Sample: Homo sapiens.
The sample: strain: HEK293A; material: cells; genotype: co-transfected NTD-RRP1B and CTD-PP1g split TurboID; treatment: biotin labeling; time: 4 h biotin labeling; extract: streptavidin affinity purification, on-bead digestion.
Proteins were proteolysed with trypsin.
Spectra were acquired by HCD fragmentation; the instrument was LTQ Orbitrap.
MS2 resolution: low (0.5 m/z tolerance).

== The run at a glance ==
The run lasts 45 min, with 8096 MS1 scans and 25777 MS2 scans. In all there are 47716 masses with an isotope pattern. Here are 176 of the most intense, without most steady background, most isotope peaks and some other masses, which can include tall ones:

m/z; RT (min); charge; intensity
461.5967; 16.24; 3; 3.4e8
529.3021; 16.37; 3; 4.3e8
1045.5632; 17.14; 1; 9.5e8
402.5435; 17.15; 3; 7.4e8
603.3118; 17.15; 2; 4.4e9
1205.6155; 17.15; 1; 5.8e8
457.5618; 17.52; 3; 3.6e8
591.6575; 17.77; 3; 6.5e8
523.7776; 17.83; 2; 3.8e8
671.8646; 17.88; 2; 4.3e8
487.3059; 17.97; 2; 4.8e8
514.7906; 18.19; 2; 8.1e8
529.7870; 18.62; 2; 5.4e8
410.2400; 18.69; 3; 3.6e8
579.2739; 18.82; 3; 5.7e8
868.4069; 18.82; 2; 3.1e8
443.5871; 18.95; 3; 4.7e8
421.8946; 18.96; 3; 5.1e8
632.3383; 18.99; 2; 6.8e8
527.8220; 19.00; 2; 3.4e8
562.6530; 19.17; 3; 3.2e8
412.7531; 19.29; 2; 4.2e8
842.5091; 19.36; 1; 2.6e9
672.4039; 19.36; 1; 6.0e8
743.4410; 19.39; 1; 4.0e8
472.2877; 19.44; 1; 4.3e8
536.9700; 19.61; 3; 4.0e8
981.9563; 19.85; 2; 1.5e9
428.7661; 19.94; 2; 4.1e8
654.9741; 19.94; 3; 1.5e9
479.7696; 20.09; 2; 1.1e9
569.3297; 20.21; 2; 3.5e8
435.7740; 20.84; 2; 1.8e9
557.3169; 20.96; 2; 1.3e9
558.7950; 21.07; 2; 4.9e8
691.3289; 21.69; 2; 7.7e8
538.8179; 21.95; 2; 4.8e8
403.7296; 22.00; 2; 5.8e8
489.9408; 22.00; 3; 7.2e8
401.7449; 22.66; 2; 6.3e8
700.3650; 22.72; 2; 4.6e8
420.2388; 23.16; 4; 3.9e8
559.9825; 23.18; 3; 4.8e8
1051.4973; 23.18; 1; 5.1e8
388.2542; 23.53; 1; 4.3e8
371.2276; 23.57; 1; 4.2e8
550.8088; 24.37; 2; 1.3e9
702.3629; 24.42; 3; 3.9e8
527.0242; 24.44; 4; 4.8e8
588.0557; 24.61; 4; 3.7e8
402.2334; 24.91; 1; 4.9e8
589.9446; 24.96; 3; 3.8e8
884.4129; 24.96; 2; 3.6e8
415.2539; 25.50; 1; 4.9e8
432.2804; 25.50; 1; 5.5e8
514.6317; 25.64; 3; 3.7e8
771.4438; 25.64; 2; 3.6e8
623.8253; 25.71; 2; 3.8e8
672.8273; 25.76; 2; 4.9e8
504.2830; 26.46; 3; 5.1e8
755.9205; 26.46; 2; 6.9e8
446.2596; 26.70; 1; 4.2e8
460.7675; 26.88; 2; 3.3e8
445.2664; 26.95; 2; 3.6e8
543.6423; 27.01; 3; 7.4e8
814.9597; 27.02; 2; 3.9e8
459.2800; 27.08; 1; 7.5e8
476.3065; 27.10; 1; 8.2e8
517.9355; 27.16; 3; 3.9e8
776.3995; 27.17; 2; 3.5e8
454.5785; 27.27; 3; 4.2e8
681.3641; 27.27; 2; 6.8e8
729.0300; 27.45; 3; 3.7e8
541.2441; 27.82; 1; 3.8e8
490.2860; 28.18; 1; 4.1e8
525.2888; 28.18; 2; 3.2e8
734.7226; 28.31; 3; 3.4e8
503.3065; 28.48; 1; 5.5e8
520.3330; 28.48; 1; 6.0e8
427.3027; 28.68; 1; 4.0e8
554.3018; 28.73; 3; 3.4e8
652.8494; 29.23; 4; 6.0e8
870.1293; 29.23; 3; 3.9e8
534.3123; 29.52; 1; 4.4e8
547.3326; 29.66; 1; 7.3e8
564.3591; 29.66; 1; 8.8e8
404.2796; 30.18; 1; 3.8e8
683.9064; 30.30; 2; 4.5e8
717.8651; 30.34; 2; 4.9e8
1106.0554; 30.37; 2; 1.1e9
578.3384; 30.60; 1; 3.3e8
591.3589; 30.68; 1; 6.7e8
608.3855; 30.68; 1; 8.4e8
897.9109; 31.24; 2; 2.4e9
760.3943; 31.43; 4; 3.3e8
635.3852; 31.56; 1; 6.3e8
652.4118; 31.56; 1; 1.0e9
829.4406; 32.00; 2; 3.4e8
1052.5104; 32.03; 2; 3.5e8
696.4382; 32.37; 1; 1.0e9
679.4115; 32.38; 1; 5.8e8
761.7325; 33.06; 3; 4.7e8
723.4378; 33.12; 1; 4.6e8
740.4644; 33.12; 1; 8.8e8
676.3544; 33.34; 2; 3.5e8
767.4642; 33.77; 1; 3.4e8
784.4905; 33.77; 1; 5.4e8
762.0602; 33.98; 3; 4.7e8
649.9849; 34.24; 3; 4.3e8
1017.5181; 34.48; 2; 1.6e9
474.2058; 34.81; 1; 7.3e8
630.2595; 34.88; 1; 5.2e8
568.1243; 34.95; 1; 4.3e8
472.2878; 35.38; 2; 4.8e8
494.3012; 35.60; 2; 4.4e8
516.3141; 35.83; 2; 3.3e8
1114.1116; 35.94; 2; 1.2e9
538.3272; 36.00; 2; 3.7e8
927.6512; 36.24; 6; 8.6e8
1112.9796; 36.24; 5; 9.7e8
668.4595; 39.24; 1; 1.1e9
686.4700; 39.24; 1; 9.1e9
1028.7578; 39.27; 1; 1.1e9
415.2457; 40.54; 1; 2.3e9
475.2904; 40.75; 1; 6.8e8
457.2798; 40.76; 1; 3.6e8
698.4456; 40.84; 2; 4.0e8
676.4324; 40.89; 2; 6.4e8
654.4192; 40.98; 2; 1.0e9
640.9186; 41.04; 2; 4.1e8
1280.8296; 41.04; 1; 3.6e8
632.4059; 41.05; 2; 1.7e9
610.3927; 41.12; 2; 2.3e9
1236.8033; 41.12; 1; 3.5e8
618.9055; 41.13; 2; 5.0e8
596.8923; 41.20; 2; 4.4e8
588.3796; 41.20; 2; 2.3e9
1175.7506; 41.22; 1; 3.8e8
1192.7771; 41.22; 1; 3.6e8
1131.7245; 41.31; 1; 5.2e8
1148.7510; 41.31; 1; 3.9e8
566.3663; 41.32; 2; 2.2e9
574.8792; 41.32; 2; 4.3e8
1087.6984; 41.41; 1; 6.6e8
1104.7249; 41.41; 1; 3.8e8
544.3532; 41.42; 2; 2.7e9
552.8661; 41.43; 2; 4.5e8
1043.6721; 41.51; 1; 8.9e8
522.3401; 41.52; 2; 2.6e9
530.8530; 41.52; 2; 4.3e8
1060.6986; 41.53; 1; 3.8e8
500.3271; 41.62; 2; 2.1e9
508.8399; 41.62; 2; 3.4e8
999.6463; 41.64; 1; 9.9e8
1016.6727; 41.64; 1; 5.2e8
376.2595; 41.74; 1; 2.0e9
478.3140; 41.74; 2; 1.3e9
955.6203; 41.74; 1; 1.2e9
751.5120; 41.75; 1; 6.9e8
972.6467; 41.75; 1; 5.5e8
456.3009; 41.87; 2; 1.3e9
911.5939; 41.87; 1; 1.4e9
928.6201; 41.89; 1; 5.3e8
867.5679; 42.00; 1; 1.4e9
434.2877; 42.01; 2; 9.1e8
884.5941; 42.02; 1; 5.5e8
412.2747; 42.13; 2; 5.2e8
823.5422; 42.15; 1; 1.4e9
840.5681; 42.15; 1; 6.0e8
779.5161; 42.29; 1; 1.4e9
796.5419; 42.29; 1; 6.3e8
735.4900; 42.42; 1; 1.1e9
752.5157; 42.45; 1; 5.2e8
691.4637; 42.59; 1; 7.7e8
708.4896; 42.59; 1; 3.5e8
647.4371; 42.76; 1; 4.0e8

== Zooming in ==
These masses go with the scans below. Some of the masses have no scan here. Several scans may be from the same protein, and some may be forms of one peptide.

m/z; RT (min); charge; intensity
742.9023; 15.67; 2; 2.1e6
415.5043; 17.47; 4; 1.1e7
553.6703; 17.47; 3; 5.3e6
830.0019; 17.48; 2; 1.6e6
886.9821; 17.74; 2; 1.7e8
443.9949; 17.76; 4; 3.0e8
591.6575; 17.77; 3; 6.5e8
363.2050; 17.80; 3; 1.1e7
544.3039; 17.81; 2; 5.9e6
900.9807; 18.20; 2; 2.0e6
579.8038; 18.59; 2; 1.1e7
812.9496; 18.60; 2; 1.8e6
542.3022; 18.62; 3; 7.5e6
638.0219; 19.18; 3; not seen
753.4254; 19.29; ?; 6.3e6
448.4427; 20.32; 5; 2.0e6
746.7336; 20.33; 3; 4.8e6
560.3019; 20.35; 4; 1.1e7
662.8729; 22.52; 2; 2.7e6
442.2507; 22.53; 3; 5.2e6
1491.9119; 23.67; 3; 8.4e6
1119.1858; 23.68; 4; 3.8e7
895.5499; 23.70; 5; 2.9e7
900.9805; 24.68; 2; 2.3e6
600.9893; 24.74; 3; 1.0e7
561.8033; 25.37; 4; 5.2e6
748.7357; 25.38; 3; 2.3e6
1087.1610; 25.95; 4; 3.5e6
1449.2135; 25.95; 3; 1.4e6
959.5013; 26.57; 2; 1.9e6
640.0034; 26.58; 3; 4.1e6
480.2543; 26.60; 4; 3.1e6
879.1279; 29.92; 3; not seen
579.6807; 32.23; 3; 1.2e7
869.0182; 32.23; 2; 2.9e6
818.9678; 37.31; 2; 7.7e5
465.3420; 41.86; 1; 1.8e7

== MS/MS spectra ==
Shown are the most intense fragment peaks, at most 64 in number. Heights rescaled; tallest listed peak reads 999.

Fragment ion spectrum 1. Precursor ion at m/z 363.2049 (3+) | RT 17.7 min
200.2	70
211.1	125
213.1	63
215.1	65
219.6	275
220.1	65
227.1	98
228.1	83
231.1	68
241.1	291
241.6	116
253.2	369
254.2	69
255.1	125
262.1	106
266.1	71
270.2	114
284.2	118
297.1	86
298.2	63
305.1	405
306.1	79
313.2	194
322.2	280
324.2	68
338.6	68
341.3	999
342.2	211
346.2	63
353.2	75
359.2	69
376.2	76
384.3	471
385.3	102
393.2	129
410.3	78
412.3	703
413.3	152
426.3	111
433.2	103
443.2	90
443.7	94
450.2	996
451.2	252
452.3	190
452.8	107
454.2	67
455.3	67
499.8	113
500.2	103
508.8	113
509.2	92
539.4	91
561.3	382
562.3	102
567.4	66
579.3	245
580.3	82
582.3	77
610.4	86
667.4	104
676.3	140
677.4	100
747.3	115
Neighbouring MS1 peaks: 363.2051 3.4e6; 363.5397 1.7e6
Annotation:
322.2 y2
393.2 y3
450.2 y4
579.3 y5
676.3 y6
338.6 y6(2+)
747.3 y7
508.8 y9(2+)
341.3 b3
412.3 b4
255.1 b5(2+)
305.1 y2-NH3
376.2 y3-NH3
433.2 y4-NH3
324.2 b3-NH3
313.2 a3
413.3 b4 M+1
451.2 y4 M+1
580.3 y5 M+1
Candidate sequences:
#1 ALRAPEGAFR 0.99

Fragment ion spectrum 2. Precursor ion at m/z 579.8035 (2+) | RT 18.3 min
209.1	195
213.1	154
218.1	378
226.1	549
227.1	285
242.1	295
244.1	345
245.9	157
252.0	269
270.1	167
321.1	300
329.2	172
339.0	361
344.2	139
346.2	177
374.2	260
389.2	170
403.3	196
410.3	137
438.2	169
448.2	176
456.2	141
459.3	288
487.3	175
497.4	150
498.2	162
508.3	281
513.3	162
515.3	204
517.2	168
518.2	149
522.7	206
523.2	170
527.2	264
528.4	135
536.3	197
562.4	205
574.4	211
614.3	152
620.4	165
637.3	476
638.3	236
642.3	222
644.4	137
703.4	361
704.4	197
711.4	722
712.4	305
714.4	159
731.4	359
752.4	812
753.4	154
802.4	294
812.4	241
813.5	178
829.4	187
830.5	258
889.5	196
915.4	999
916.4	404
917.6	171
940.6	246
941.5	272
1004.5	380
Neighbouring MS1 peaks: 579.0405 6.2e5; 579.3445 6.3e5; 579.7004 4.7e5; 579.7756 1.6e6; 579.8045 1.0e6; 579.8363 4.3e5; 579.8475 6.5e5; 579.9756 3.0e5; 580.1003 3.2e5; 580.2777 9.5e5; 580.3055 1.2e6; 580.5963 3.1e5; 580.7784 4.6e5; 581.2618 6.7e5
Annotation:
218.1 y2
346.2 y3
459.3 y4
574.4 y5
703.4 y6
802.4 y7
889.5 y8
1004.5 y9
270.1 b3
456.2 b5
941.5 b9
252.0 b3-H2O
339.0 b4-H2O
438.2 b5-H2O
242.1 a3
329.2 y3-NH3 or a4
704.4 y6 M+1
Candidate sequences:
#1 GPS(+27.99)SVEDIKAK 0.60
#2 GPSS(+27.99)VEDIKAK 0.25
Same sequence; the site is what is uncertain.

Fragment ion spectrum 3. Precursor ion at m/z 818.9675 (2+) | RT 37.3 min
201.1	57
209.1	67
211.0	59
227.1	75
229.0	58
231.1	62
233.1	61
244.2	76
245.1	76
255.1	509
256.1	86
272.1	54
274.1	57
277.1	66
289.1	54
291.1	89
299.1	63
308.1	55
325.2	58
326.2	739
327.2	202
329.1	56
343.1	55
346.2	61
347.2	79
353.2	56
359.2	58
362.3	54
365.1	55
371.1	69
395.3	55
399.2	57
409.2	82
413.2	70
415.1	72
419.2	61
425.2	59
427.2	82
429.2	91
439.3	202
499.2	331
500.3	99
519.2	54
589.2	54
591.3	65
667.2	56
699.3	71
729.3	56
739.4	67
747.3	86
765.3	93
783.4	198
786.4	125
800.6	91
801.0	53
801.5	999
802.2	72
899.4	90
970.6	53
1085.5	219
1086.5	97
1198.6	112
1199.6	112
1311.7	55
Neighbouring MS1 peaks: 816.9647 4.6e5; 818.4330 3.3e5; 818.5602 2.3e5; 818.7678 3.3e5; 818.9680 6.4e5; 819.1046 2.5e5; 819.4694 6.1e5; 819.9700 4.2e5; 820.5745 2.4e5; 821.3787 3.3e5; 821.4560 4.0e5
Annotation:
362.3 y3
499.2 y4
699.3 y6
786.4 y7
899.4 y8
970.6 y9
1085.5 y10
1198.6 y11
1311.7 y12
255.1 b2
326.2 b3
439.3 b4
667.2 b6
308.1 b3-H2O
227.1 a2
500.3 y4 M+1
1086.5 y10 M+1
Candidate sequences:
#1 (+27.99)-ILALLDALSTVHSQK 0.85

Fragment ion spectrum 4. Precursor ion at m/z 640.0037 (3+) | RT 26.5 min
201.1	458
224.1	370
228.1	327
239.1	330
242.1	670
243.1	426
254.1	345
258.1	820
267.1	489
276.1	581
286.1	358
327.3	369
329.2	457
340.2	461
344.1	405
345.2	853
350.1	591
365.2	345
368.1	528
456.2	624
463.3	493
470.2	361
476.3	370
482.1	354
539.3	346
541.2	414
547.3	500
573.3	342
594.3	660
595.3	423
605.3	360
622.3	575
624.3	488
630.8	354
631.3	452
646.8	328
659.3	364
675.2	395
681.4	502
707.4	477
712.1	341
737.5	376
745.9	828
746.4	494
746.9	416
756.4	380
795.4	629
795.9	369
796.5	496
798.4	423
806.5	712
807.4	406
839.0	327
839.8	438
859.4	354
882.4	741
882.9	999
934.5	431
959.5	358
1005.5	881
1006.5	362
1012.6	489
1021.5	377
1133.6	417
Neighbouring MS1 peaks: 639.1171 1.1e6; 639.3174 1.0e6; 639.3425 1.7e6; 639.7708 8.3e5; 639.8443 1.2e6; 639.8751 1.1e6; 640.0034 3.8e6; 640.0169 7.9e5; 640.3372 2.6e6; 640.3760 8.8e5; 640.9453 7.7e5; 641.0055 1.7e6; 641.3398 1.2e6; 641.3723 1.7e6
Annotation:
276.1 y2
476.3 y4
547.3 y5
806.5 y7
934.5 y8
1005.5 y9
1133.6 y10
624.3 y11(2+)
681.4 y12(2+)
745.9 y13(2+)
795.4 y14(2+)
839.0 y15(2+)
882.4 y16(2+)
242.1 b3
622.3 b12(2+)
807.4 y7 M+1
1006.5 y9 M+1
Candidate sequences:
#1 GPSSVEDIKAKMQASIEK 0.99

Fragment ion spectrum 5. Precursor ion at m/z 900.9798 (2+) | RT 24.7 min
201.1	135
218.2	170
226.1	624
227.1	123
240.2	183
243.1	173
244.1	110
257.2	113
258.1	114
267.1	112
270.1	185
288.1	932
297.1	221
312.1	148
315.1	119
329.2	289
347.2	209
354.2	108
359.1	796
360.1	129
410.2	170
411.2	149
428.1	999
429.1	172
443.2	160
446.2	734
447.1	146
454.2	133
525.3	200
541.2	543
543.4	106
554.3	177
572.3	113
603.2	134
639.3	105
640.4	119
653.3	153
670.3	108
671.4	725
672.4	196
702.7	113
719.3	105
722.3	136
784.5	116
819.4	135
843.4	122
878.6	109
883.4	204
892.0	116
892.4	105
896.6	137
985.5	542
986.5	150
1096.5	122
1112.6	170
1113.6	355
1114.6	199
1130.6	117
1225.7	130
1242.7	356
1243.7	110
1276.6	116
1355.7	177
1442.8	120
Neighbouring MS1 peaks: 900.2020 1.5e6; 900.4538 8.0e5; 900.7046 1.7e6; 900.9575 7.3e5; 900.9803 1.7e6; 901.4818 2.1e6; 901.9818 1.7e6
Annotation:
218.2 y2
347.2 y3
446.2 y4
671.4 y6
784.5 y7
985.5 y10
1113.6 y11
1242.7 y12
1442.8 y14
288.1 b2
359.1 b3
1130.6 b11
201.1 y2-NH3
329.2 y3-H2O
653.3 y6-H2O
1225.7 y12-NH3
270.1 b2-H2O
428.1 b4-H2O
541.2 b5-H2O
670.3 b6-H2O
1112.6 b11-H2O
1355.7 y13 or b13
892.0 p-H2O(2+)
360.1 b3 M+1
447.1 y4 M+1
672.4 y6 M+1
986.5 y10 M+1
1114.6 y11 M+1
1243.7 y12 M+1
Candidate sequences:
#1 (+27.99)-MQASIEKGGSLPKVEAK 0.60

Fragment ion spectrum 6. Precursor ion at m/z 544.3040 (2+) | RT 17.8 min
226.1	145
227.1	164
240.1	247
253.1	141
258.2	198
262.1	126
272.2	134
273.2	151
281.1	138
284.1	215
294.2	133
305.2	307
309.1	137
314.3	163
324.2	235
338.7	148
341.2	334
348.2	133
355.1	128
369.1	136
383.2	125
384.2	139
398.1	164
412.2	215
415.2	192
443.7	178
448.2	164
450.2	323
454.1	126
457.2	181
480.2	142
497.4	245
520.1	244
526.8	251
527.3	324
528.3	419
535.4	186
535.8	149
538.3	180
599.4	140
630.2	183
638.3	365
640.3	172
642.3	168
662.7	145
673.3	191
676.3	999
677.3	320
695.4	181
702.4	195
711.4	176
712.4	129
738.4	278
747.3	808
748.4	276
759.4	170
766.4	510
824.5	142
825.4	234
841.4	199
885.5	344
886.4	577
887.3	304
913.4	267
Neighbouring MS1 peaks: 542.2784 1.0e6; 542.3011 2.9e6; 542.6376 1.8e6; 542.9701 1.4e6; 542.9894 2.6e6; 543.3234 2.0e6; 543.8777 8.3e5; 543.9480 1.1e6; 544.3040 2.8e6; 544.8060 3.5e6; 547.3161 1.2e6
The same neutral mass as scan 1, at another charge and at about the same time. Recurring here: that scan's b3, b4, y4, y6, y6(2+) and y7.
Annotation:
450.2 y4
676.3 y6
338.7 y6(2+)
747.3 y7
341.2 b3
412.2 b4
638.3 b6
695.4 b7
766.4 b8
913.4 b9
324.2 b3-NH3
384.2 a4
535.4 p-H2O(2+)
677.3 y6 M+1
Candidate sequences:
#1 ALRAPEGAFR 0.98

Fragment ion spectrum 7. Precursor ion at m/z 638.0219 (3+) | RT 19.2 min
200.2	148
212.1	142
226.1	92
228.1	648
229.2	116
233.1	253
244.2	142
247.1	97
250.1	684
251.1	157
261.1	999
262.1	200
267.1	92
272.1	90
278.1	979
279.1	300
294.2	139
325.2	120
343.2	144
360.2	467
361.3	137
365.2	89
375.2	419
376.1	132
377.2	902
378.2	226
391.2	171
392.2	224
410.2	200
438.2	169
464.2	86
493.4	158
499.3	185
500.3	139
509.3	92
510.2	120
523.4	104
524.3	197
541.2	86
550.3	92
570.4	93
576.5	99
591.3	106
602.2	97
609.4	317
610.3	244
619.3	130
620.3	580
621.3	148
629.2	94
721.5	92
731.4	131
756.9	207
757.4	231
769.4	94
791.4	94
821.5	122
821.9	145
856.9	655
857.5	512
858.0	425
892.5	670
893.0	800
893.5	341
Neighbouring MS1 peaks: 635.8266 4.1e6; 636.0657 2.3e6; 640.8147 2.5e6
Annotation:
499.3 y4
570.4 y5
769.4 y7
591.3 y10(2+)
721.5 y12(2+)
756.9 y13(2+)
821.5 y14(2+)
856.9 y15(2+)
893.0 y16(2+)
200.2 b2
731.4 b7
Candidate sequences:
#1 KAAEAFLRQQQAAPNLR 0.99

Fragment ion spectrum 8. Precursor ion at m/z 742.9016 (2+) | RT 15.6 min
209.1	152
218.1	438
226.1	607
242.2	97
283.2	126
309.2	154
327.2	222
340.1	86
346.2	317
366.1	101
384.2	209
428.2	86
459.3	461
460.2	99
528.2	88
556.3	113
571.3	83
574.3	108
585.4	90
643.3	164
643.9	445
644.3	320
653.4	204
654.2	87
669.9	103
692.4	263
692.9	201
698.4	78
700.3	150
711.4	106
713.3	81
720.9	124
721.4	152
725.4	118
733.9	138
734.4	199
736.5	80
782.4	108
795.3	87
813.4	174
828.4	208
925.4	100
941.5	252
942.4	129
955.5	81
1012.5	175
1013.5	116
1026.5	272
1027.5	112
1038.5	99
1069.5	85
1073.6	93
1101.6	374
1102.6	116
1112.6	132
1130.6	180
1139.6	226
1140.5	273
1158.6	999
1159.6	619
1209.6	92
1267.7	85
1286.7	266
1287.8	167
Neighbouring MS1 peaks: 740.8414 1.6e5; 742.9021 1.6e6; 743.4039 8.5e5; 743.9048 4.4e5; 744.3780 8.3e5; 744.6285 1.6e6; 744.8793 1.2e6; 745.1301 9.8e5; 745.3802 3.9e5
Annotation:
218.1 y2
346.2 y3
459.3 y4
574.3 y5
1101.6 y10
1158.6 y11
1286.7 y12
643.9 y12(2+)
692.4 y13(2+)
327.2 b3
384.2 b4
782.4 b8
1026.5 b10
1139.6 b11
1267.7 b12
309.2 b3-H2O
366.1 b4-H2O
733.9 p-H2O(2+)
460.2 y4 M+1
1027.5 b10 M+1
1102.6 y10 M+1
1159.6 y11 M+1
1287.8 y12 M+1
Candidate sequences:
#1 TPKGPS(+27.99)SVEDIKAK 0.45
#2 TPKGPSS(+27.99)VEDIKAK 0.45
Same sequence; the site is what is uncertain.

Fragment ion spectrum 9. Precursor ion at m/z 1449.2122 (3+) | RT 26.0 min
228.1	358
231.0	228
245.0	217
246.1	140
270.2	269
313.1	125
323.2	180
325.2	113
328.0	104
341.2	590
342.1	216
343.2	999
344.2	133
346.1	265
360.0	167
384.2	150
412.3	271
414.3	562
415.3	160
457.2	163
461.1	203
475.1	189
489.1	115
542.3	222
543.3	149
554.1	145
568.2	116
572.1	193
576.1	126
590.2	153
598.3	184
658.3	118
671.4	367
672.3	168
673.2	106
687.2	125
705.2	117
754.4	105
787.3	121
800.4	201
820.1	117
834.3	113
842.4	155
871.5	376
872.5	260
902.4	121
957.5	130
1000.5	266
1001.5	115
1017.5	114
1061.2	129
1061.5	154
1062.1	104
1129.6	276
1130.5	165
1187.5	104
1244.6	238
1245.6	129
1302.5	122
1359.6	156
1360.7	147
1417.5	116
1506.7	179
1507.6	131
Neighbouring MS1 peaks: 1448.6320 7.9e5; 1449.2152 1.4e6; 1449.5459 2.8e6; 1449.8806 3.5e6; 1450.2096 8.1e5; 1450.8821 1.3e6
Annotation:
246.1 y2
343.2 y3
414.3 y4
542.3 y5
671.4 y6
800.4 y7
871.5 y8
1000.5 y9
1129.6 y10
1244.6 y11
1359.6 y12
1506.7 y13
228.1 b2
341.2 b3
412.3 b4
598.3 b6
842.4 b8
957.5 b9
1187.5 b11
1302.5 b12
1417.5 b13
325.2 y3-H2O
323.2 b3-H2O
313.1 a3
384.2 a4
415.3 y4 M+1
672.3 y6 M+1
872.5 y8 M+1
1001.5 y9 M+1
1130.5 y10 M+1
1245.6 y11 M+1
1360.7 y12 M+1
1507.6 y13 M+1
Candidate sequences:
#1 VKLAADEDDDDDDEEDDDEDDDDDDFDDEEAEEKAPVK 0.99

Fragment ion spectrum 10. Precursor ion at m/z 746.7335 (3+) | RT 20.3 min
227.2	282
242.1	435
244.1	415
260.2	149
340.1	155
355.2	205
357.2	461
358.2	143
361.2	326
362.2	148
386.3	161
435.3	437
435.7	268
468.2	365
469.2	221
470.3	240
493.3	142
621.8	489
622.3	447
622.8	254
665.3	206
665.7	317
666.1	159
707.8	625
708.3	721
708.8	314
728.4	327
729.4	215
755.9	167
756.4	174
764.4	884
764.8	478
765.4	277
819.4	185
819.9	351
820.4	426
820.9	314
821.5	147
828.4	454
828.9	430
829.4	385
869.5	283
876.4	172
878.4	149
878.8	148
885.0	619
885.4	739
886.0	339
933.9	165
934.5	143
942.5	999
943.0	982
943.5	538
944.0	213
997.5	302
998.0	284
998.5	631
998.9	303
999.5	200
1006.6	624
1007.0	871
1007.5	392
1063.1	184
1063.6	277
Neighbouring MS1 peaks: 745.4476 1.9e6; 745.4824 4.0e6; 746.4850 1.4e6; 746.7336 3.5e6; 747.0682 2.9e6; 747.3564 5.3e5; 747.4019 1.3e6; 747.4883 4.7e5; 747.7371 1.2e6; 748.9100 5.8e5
Annotation:
244.1 y2
869.5 y7
621.8 y10(2+)
708.3 y12(2+)
764.4 y13(2+)
828.4 y14(2+)
885.4 y15(2+)
942.5 y16(2+)
1006.6 y17(2+)
1063.1 y18(2+)
227.2 b2
355.2 b3
470.3 b4
998.5 b17(2+)
340.1 y3-H2O
Candidate sequences:
#1 LLQDLQLGDEEDARKRNPK 0.99

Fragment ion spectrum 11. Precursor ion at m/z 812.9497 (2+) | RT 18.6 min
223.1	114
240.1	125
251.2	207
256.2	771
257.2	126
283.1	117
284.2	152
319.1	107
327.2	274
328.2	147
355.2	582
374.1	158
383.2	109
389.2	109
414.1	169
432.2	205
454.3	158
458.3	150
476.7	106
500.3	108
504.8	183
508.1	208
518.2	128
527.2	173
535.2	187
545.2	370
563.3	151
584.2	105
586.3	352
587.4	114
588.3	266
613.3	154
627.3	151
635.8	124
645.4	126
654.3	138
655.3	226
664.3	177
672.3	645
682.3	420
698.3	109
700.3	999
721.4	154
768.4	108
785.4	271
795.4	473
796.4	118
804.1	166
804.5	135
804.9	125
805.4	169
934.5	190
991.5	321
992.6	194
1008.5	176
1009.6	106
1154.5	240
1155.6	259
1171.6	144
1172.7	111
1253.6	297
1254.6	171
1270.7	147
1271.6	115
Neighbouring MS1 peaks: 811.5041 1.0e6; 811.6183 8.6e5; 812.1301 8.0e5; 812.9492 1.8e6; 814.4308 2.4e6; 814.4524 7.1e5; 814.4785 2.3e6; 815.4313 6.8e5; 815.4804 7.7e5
Annotation:
319.1 y3
588.3 y5
1008.5 y9
504.8 y9(2+)
1171.6 y10
586.3 y10(2+)
1270.7 y11
256.2 b3
355.2 b4
454.3 b5
682.3 b13(2+)
458.3 y4-NH3
700.3 y6-NH3
991.5 y9-NH3
1154.5 y10-NH3
1253.6 y11-NH3
327.2 a4
804.1 p-H2O(2+)
992.6 y9-NH3 M+1
1009.6 y9 M+1
1172.7 y10 M+1
1254.6 y11-NH3 M+1
1271.6 y11 M+1
Candidate sequences:
#1 ALAVVYGPHEIRGSR 0.99

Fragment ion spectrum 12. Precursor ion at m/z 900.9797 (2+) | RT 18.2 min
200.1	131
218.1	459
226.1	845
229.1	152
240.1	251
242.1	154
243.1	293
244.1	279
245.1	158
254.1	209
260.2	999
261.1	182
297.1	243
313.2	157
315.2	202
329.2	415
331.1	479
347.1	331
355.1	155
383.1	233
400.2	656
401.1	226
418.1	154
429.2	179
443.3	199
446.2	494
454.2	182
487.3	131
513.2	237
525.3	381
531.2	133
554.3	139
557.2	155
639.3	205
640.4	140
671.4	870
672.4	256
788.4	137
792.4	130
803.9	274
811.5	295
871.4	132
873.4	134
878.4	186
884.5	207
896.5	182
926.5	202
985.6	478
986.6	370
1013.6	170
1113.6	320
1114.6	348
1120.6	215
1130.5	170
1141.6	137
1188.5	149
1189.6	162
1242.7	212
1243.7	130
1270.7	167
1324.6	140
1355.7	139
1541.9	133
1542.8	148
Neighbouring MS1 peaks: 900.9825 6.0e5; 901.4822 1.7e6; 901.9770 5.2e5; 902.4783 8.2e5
Annotation:
218.1 y2
347.1 y3
446.2 y4
671.4 y6
1013.6 y10
1141.6 y11
1270.7 y12
1541.9 y15
260.2 b2
331.1 b3
418.1 b4
531.2 b5
788.4 b7
1130.5 b11
1355.7 b13
792.4 b15(2+)
200.1 y2-H2O
329.2 y3-H2O
429.2 y4-NH3
242.1 b2-H2O
243.1 b2-NH3
313.2 b3-H2O
400.2 b4-H2O
513.2 b5-H2O
884.5 b9-H2O
672.4 y6 M+1
1542.8 y15 M+1
Candidate sequences:
#1 MQASIEKGGS(+27.99)LPKVEAK 0.45
#2 MQASIEK(+27.99)GGSLPKVEAK 0.35
Same sequence; the site is what is uncertain.

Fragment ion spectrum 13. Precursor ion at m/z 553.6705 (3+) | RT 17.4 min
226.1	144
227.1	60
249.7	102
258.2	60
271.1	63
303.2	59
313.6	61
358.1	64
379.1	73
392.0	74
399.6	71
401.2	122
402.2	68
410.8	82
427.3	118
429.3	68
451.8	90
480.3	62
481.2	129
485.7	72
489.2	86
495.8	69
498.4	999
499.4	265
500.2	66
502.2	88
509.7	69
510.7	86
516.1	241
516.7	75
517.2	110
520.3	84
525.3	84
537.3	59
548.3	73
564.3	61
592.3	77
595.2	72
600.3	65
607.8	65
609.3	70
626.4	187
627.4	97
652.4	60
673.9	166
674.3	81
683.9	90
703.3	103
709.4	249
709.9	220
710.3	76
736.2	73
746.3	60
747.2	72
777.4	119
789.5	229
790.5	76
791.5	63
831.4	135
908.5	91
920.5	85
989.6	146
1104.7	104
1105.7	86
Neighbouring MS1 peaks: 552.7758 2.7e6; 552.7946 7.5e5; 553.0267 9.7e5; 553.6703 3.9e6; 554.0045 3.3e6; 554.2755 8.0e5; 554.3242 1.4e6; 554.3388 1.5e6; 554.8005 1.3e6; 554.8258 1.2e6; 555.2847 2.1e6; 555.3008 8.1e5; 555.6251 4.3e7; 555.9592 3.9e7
Annotation:
401.2 y3
498.4 y4
249.7 y4(2+)
626.4 y5
789.5 y6
451.8 y7(2+)
989.6 y8
1104.7 y9
673.9 y11(2+)
709.4 y12(2+)
516.1 y13(3+)
427.3 b4
379.1 b7(2+)
481.2 y4-NH3
537.3 b5-H2O
652.4 b6-H2O
499.4 y4 M+1
627.4 y5 M+1
790.5 y6 M+1
1105.7 y9 M+1
Candidate sequences:
#1 LKANKDSLYKPILR 0.99

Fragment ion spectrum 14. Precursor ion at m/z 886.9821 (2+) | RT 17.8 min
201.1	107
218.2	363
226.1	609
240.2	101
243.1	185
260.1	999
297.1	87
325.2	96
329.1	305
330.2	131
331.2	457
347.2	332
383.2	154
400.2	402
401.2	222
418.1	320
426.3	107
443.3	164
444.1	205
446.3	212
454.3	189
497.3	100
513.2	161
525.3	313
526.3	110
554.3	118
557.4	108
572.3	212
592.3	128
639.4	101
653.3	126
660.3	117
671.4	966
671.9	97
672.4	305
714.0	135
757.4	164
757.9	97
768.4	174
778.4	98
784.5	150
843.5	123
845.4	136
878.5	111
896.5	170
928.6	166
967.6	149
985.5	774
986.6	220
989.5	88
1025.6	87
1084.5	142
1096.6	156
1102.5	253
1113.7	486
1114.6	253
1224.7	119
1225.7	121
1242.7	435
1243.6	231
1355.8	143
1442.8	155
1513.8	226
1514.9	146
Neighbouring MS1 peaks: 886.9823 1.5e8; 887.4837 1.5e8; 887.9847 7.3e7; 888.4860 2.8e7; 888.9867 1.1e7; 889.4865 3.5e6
Annotation:
218.2 y2
347.2 y3
446.3 y4
671.4 y6
784.5 y7
928.6 y9
985.5 y10
1113.7 y11
1242.7 y12
1355.8 y13
1442.8 y14
1513.8 y15
757.4 y15(2+)
260.1 b2
331.2 b3
418.1 b4
660.3 b6
845.4 b8
989.5 b10
1102.5 b11
778.4 b15(2+)
201.1 y2-NH3
329.1 y3-H2O
653.3 y6-H2O
967.6 y10-H2O
1096.6 y11-NH3
1224.7 y12-H2O
1225.7 y12-NH3
243.1 b2-NH3
400.2 b4-H2O
513.2 b5-H2O
1084.5 b11-H2O
557.4 y11(2+) or y5-NH3
986.6 y10 M+1
1114.6 y11 M+1
1243.6 y12 M+1
1514.9 y15 M+1
Candidate sequences:
#1 MQASIEKGGSLPKVEAK 0.99

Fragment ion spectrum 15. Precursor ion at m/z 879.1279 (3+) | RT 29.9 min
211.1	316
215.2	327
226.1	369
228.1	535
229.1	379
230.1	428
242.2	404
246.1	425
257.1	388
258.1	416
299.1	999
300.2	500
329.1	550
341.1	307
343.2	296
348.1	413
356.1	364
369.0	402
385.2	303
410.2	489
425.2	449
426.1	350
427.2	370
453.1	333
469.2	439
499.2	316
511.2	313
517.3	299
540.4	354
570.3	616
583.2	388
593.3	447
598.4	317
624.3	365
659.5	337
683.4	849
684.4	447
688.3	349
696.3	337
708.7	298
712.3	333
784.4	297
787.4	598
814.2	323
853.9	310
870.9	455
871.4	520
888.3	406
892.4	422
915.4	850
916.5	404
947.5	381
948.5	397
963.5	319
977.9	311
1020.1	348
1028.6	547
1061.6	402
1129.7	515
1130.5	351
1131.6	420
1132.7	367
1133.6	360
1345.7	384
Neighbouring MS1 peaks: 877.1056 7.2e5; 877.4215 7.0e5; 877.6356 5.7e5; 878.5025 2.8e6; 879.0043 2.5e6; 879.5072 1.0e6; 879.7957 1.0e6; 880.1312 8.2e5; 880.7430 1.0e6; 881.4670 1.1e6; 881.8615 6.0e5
Annotation: none
Candidate sequences: unknown

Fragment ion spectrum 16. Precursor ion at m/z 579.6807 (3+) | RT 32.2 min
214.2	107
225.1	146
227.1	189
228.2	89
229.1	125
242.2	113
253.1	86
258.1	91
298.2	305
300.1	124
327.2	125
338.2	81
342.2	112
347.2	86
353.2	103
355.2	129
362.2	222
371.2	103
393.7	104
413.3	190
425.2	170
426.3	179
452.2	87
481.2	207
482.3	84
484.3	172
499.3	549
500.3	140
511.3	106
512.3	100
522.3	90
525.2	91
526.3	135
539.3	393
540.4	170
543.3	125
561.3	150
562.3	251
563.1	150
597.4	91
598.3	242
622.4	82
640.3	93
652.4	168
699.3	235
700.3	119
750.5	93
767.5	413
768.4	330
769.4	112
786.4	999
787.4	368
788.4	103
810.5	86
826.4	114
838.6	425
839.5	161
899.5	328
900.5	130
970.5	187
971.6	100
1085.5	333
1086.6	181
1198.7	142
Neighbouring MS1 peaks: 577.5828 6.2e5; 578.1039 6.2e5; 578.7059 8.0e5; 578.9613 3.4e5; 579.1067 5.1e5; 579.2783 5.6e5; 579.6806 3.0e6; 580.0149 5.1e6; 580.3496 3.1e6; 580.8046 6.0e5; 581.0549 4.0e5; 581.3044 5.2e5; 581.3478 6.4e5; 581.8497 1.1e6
Relative to scan 3, the neutral mass is about 100.10 Da heavier. Recurring here: scan 3's y3, y4, y6, y7, y8, y9, y10 and y11. Shifted by that mass: that scan's b2 to 355.2 (b3 here), b3 to 426.3 (b4 here), b4 to 539.3 (b5 here), b6 to 767.5 (b7 here).
Annotation:
362.2 y3
499.3 y4
598.3 y5
699.3 y6
786.4 y7
393.7 y7(2+)
899.5 y8
970.5 y9
1085.5 y10
543.3 y10(2+)
1198.7 y11
242.2 b2
355.2 b3
426.3 b4
539.3 b5
652.4 b6
767.5 b7
838.6 b8
258.1 y2-NH3
481.2 y4-H2O
225.1 b2-NH3
522.3 b5-NH3
750.5 b7-NH3
214.2 a2 or b4(2+)
327.2 a3 or b6(2+)
500.3 y4 M+1
540.4 b5 M+1
700.3 y6 M+1
787.4 y7 M+1
839.5 b8 M+1
900.5 y8 M+1
971.6 y9 M+1
1086.6 y10 M+1
Candidate sequences:
#1 KILALLDALSTVHSQK 0.99

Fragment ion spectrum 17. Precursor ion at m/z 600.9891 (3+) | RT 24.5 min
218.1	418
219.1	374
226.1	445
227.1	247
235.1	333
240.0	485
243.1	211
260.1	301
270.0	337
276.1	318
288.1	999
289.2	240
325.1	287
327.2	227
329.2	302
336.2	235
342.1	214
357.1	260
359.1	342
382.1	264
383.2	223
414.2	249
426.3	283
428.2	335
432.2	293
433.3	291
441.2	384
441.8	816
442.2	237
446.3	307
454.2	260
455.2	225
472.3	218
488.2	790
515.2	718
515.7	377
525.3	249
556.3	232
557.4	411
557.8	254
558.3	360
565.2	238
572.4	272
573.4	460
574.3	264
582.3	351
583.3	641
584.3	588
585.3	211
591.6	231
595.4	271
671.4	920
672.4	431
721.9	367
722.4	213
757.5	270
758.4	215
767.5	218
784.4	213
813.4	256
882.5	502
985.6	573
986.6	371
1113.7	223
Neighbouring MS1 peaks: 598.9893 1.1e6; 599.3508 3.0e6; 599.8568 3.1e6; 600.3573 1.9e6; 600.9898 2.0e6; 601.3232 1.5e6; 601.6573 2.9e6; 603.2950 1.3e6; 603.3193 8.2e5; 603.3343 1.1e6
Relative to scan 14, the neutral mass is about 28.00 Da heavier. Shared peaks include scan 14's y2, y4, y6, y7, y10, y11 and y15(2+). Shifted by that mass: that scan's b2 to 288.1, b3 to 359.1.
Annotation:
218.1 y2
446.3 y4
574.3 y5
671.4 y6
336.2 y6(2+)
784.4 y7
985.6 y10
1113.7 y11
557.4 y11(2+)
721.9 y14(2+)
757.5 y15(2+)
288.1 b2
359.1 b3
767.5 y7-NH3
270.0 b2-H2O
342.1 b3-NH3
260.1 a2
595.4 p-H2O(3+)
672.4 y6 M+1
986.6 y10 M+1
Candidate sequences:
#1 (+27.99)-MQASIEKGGSLPKVEAK 0.70

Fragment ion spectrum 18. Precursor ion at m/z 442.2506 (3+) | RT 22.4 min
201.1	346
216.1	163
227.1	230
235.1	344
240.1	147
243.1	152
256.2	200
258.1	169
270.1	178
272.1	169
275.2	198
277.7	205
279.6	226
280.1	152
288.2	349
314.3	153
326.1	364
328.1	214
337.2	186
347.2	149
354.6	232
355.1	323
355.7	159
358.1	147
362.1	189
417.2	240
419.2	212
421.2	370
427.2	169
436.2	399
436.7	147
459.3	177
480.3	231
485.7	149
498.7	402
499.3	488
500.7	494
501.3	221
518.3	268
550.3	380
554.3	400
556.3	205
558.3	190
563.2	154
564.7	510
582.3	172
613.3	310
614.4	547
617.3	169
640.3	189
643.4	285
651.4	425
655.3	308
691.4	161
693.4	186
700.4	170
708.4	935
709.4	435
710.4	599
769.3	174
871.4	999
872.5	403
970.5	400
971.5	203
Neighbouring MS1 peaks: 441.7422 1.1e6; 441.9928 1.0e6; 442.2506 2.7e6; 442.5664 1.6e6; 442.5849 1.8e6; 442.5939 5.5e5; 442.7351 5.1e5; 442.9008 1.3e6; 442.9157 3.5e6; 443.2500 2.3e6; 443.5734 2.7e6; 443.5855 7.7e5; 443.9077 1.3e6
Relative to scan 11, this peptide measures about 300.15 Da lighter. The peaks in common include that scan's b3. Shifted by that mass, divided by the ion's charge: that scan's y5 to 288.2 (y2 here), y9 to 708.4 (y6 here), y9(2+) to 354.6 (y6(2+) here), y10 to 871.4 (y7 here), y11 to 970.5 (y8 here).
Annotation:
288.2 y2
417.2 y3
554.3 y4
277.7 y4(2+)
651.4 y5
326.1 y5(2+)
708.4 y6
354.6 y6(2+)
871.4 y7
970.5 y8
485.7 y8(2+)
256.2 b3
617.3 b6
337.2 b4-H2O
709.4 y6 M+1
872.5 y7 M+1
971.5 y8 M+1
Candidate sequences:
#1 ALAVVYGPHEIR 0.99

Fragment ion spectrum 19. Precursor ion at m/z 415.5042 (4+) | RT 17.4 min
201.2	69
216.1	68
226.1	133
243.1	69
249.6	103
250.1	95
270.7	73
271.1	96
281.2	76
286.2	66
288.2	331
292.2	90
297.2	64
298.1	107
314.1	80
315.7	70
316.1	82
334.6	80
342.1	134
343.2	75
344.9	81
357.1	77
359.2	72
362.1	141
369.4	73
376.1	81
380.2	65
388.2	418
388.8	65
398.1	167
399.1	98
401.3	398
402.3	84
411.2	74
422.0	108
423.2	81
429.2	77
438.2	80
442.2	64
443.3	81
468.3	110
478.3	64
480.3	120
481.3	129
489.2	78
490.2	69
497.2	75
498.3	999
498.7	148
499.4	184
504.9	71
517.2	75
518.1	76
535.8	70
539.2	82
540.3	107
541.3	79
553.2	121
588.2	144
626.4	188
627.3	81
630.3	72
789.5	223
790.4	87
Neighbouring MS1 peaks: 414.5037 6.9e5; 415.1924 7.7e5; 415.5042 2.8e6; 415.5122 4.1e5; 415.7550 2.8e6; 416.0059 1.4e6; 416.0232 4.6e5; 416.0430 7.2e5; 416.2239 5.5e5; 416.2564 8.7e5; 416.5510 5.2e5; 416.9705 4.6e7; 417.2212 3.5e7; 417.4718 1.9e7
The same neutral mass as scan 13, in a different charge state and at about the same time. The peaks in common include that scan's y3, y4, y4(2+), y5 and y6.
Annotation:
288.2 y2
401.3 y3
498.3 y4
249.6 y4(2+)
626.4 y5
789.5 y6
517.2 b9(2+)
388.2 b10(3+)
271.1 y2-NH3
480.3 y4-H2O
481.3 y4-NH3
402.3 y3 M+1
627.3 y5 M+1
790.4 y6 M+1
Candidate sequences:
#1 LKANKDSLYKPILR 0.99

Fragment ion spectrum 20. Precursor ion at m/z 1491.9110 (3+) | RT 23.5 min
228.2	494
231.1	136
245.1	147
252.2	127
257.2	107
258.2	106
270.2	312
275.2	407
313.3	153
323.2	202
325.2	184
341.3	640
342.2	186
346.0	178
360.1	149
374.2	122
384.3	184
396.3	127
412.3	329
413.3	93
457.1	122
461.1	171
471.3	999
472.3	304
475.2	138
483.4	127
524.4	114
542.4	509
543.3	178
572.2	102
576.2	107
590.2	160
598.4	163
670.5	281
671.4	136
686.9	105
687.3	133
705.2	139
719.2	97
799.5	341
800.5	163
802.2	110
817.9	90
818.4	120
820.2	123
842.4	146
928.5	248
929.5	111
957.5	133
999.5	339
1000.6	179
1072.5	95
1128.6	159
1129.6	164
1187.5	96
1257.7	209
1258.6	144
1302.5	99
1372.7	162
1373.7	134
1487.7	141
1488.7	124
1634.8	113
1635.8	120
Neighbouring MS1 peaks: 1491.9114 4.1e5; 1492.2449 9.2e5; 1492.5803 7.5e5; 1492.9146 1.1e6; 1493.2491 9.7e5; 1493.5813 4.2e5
Relative to scan 9, the neutral mass is about 128.10 Da heavier. Recurring here: that scan's b2, b3, b4, b6, b8, b9, b11 and b12. Moved by the same mass: scan 9's y2 to 374.2 (y3 here), y3 to 471.3 (y4 here), y4 to 542.4 (y5 here), y5 to 670.5 (y6 here), y6 to 799.5 (y7 here).
Annotation:
275.2 y2
374.2 y3
471.3 y4
542.4 y5
670.5 y6
799.5 y7
928.5 y8
999.5 y9
1128.6 y10
1257.7 y11
1372.7 y12
686.9 y12(2+)
1487.7 y13
1634.8 y14
817.9 y14(2+)
228.2 b2
341.3 b3
412.3 b4
483.4 b5
598.4 b6
842.4 b8
957.5 b9
1072.5 b10
1187.5 b11
1302.5 b12
257.2 y2-H2O
524.4 y5-H2O
323.2 b3-H2O
313.3 a3
384.3 a4
413.3 b4 M+1
472.3 y4 M+1
543.3 y5 M+1
671.4 y6 M+1
800.5 y7 M+1
929.5 y8 M+1
1000.6 y9 M+1
1258.6 y11 M+1
1373.7 y12 M+1
1488.7 y13 M+1
1635.8 y14 M+1
Candidate sequences:
#1 VKLAADEDDDDDDEEDDDEDDDDDDFDDEEAEEKAPVKK 0.99

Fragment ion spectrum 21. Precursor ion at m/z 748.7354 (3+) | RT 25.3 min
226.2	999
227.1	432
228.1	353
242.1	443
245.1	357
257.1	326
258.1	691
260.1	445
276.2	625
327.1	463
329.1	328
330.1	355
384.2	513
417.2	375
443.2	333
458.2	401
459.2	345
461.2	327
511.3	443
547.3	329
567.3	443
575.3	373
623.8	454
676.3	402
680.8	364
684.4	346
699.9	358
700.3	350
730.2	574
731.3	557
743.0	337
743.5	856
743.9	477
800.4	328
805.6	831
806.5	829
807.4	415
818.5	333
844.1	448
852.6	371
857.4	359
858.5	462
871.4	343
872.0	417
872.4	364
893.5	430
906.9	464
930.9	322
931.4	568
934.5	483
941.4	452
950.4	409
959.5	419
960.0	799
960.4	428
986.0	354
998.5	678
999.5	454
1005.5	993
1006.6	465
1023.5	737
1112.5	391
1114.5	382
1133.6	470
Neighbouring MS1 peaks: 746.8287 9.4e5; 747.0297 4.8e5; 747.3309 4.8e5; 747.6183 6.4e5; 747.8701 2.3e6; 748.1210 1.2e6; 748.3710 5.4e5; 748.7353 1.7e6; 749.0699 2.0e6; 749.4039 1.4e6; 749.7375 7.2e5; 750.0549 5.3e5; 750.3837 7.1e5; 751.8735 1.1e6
Relative to scan 4, the neutral mass is about 326.20 Da heavier. The peaks in common include that scan's y2, y5, y8, y9, y10 and y11(2+).
Annotation:
276.2 y2
547.3 y5
934.5 y8
1005.5 y9
1133.6 y10
567.3 y10(2+)
623.8 y11(2+)
931.4 y17(2+)
960.0 y18(2+)
1023.5 y19(2+)
327.1 b3
384.2 b4
998.5 b10
743.0 p-H2O(3+)
999.5 b10 M+1
1006.6 y9 M+1
Candidate sequences:
#1 TPKGPSSVEDIKAKMQASIEK 0.99

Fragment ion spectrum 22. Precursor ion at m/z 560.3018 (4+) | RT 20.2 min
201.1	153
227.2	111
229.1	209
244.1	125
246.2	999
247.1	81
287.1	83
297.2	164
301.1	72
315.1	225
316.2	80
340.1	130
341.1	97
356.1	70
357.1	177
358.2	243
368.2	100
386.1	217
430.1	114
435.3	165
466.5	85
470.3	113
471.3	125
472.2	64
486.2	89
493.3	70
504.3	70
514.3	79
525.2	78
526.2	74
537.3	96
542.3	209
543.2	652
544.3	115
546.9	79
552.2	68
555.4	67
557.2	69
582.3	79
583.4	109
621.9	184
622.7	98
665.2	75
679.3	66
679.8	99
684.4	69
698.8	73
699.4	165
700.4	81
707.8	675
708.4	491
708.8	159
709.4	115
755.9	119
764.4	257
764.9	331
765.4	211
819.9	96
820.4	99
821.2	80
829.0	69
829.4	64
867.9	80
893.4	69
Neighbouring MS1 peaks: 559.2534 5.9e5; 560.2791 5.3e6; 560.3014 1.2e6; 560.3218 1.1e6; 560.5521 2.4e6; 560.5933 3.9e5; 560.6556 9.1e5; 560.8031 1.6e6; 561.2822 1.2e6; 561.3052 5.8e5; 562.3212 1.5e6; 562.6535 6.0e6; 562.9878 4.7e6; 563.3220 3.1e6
The same neutral mass as scan 10, in a different charge state and at about the same time. The peaks in common include scan 10's b2, b4, y2 and y10(2+).
Annotation:
244.1 y2
358.2 y3
514.3 y4
557.2 y9(2+)
621.9 y10(2+)
679.8 y11(2+)
707.8 y12(2+)
764.9 y13(2+)
227.2 b2
470.3 b4
583.4 b5
340.1 y3-H2O
Candidate sequences:
#1 LLQDLQLGDEEDARKRNPK 0.99

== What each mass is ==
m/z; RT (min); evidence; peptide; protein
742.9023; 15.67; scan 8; TPKGPS(+27.99)SVEDIKAK (site uncertain); NPM1
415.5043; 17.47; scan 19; LKANKDSLYKPILR; BMS1
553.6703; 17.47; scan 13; LKANKDSLYKPILR; BMS1
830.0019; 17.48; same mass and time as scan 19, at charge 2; LKANKDSLYKPILR; BMS1
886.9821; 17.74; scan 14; MQASIEKGGSLPKVEAK; NPM1
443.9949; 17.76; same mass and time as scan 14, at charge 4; MQASIEKGGSLPKVEAK; NPM1
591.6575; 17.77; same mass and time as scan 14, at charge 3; MQASIEKGGSLPKVEAK; NPM1
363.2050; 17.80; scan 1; ALRAPEGAFR; BMS1
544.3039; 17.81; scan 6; ALRAPEGAFR; BMS1
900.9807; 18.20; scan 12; MQASIEKGGS(+27.99)LPKVEAK (site uncertain); NPM1
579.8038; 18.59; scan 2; GPS(+27.99)SVEDIKAK (site uncertain); NPM1
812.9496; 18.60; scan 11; ALAVVYGPHEIRGSR; EXOSC4
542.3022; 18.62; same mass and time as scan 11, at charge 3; ALAVVYGPHEIRGSR; EXOSC4
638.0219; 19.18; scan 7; KAAEAFLRQQQAAPNLR; BMS1
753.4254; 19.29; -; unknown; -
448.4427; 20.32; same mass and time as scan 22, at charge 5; LLQDLQLGDEEDARKRNPK; BMS1
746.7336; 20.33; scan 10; LLQDLQLGDEEDARKRNPK; BMS1
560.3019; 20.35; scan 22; LLQDLQLGDEEDARKRNPK; BMS1
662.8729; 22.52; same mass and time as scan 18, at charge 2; ALAVVYGPHEIR; EXOSC4
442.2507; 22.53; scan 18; ALAVVYGPHEIR; EXOSC4
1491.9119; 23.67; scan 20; VKLAADEDDDDDDEEDDDEDDDDDDFDDEEAEEKAPVKK; NPM1
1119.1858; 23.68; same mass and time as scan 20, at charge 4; VKLAADEDDDDDDEEDDDEDDDDDDFDDEEAEEKAPVKK; NPM1
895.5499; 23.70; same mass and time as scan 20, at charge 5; VKLAADEDDDDDDEEDDDEDDDDDDFDDEEAEEKAPVKK; NPM1
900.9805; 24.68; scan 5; (+27.99)-MQASIEKGGSLPKVEAK (uncertain); NPM1, if the peptide is right
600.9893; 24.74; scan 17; (+27.99)-MQASIEKGGSLPKVEAK (uncertain); NPM1, if the peptide is right
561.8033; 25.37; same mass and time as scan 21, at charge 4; TPKGPSSVEDIKAKMQASIEK; NPM1
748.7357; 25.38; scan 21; TPKGPSSVEDIKAKMQASIEK; NPM1
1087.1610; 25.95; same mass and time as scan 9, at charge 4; VKLAADEDDDDDDEEDDDEDDDDDDFDDEEAEEKAPVK; NPM1
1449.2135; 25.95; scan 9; VKLAADEDDDDDDEEDDDEDDDDDDFDDEEAEEKAPVK; NPM1
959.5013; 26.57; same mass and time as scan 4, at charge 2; GPSSVEDIKAKMQASIEK; NPM1
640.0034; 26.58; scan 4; GPSSVEDIKAKMQASIEK; NPM1
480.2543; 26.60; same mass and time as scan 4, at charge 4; GPSSVEDIKAKMQASIEK; NPM1
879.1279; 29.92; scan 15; unknown; -
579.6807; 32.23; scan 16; KILALLDALSTVHSQK; BMS1
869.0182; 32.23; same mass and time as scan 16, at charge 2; KILALLDALSTVHSQK; BMS1
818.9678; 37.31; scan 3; (+27.99)-ILALLDALSTVHSQK; BMS1
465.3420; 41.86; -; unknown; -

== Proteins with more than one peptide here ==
- Scans 1, 3, 6, 7, 10, 13, 16, 19 and 22: 6 peptides of Ribosome biogenesis protein BMS1 homolog (BMS1, Q14692). These scans cover residues 25-43, 674-690, 1074-1083, 1143-1156 and 1206-1221 of its 1282 residues.
- Scans 2, 4, 8, 9, 12, 14, 20 and 21: 7 peptides of Nucleophosmin (NPM1, P06748). These scans cover residues 156-194 and 237-267 of its 294 residues. Scans 5 and 17 may belong here too.
- Scans 11 and 18: 2 peptides of Exosome complex component RRP41 (EXOSC4, Q9NPD3). These scans cover residues 48-62 of its 245 residues.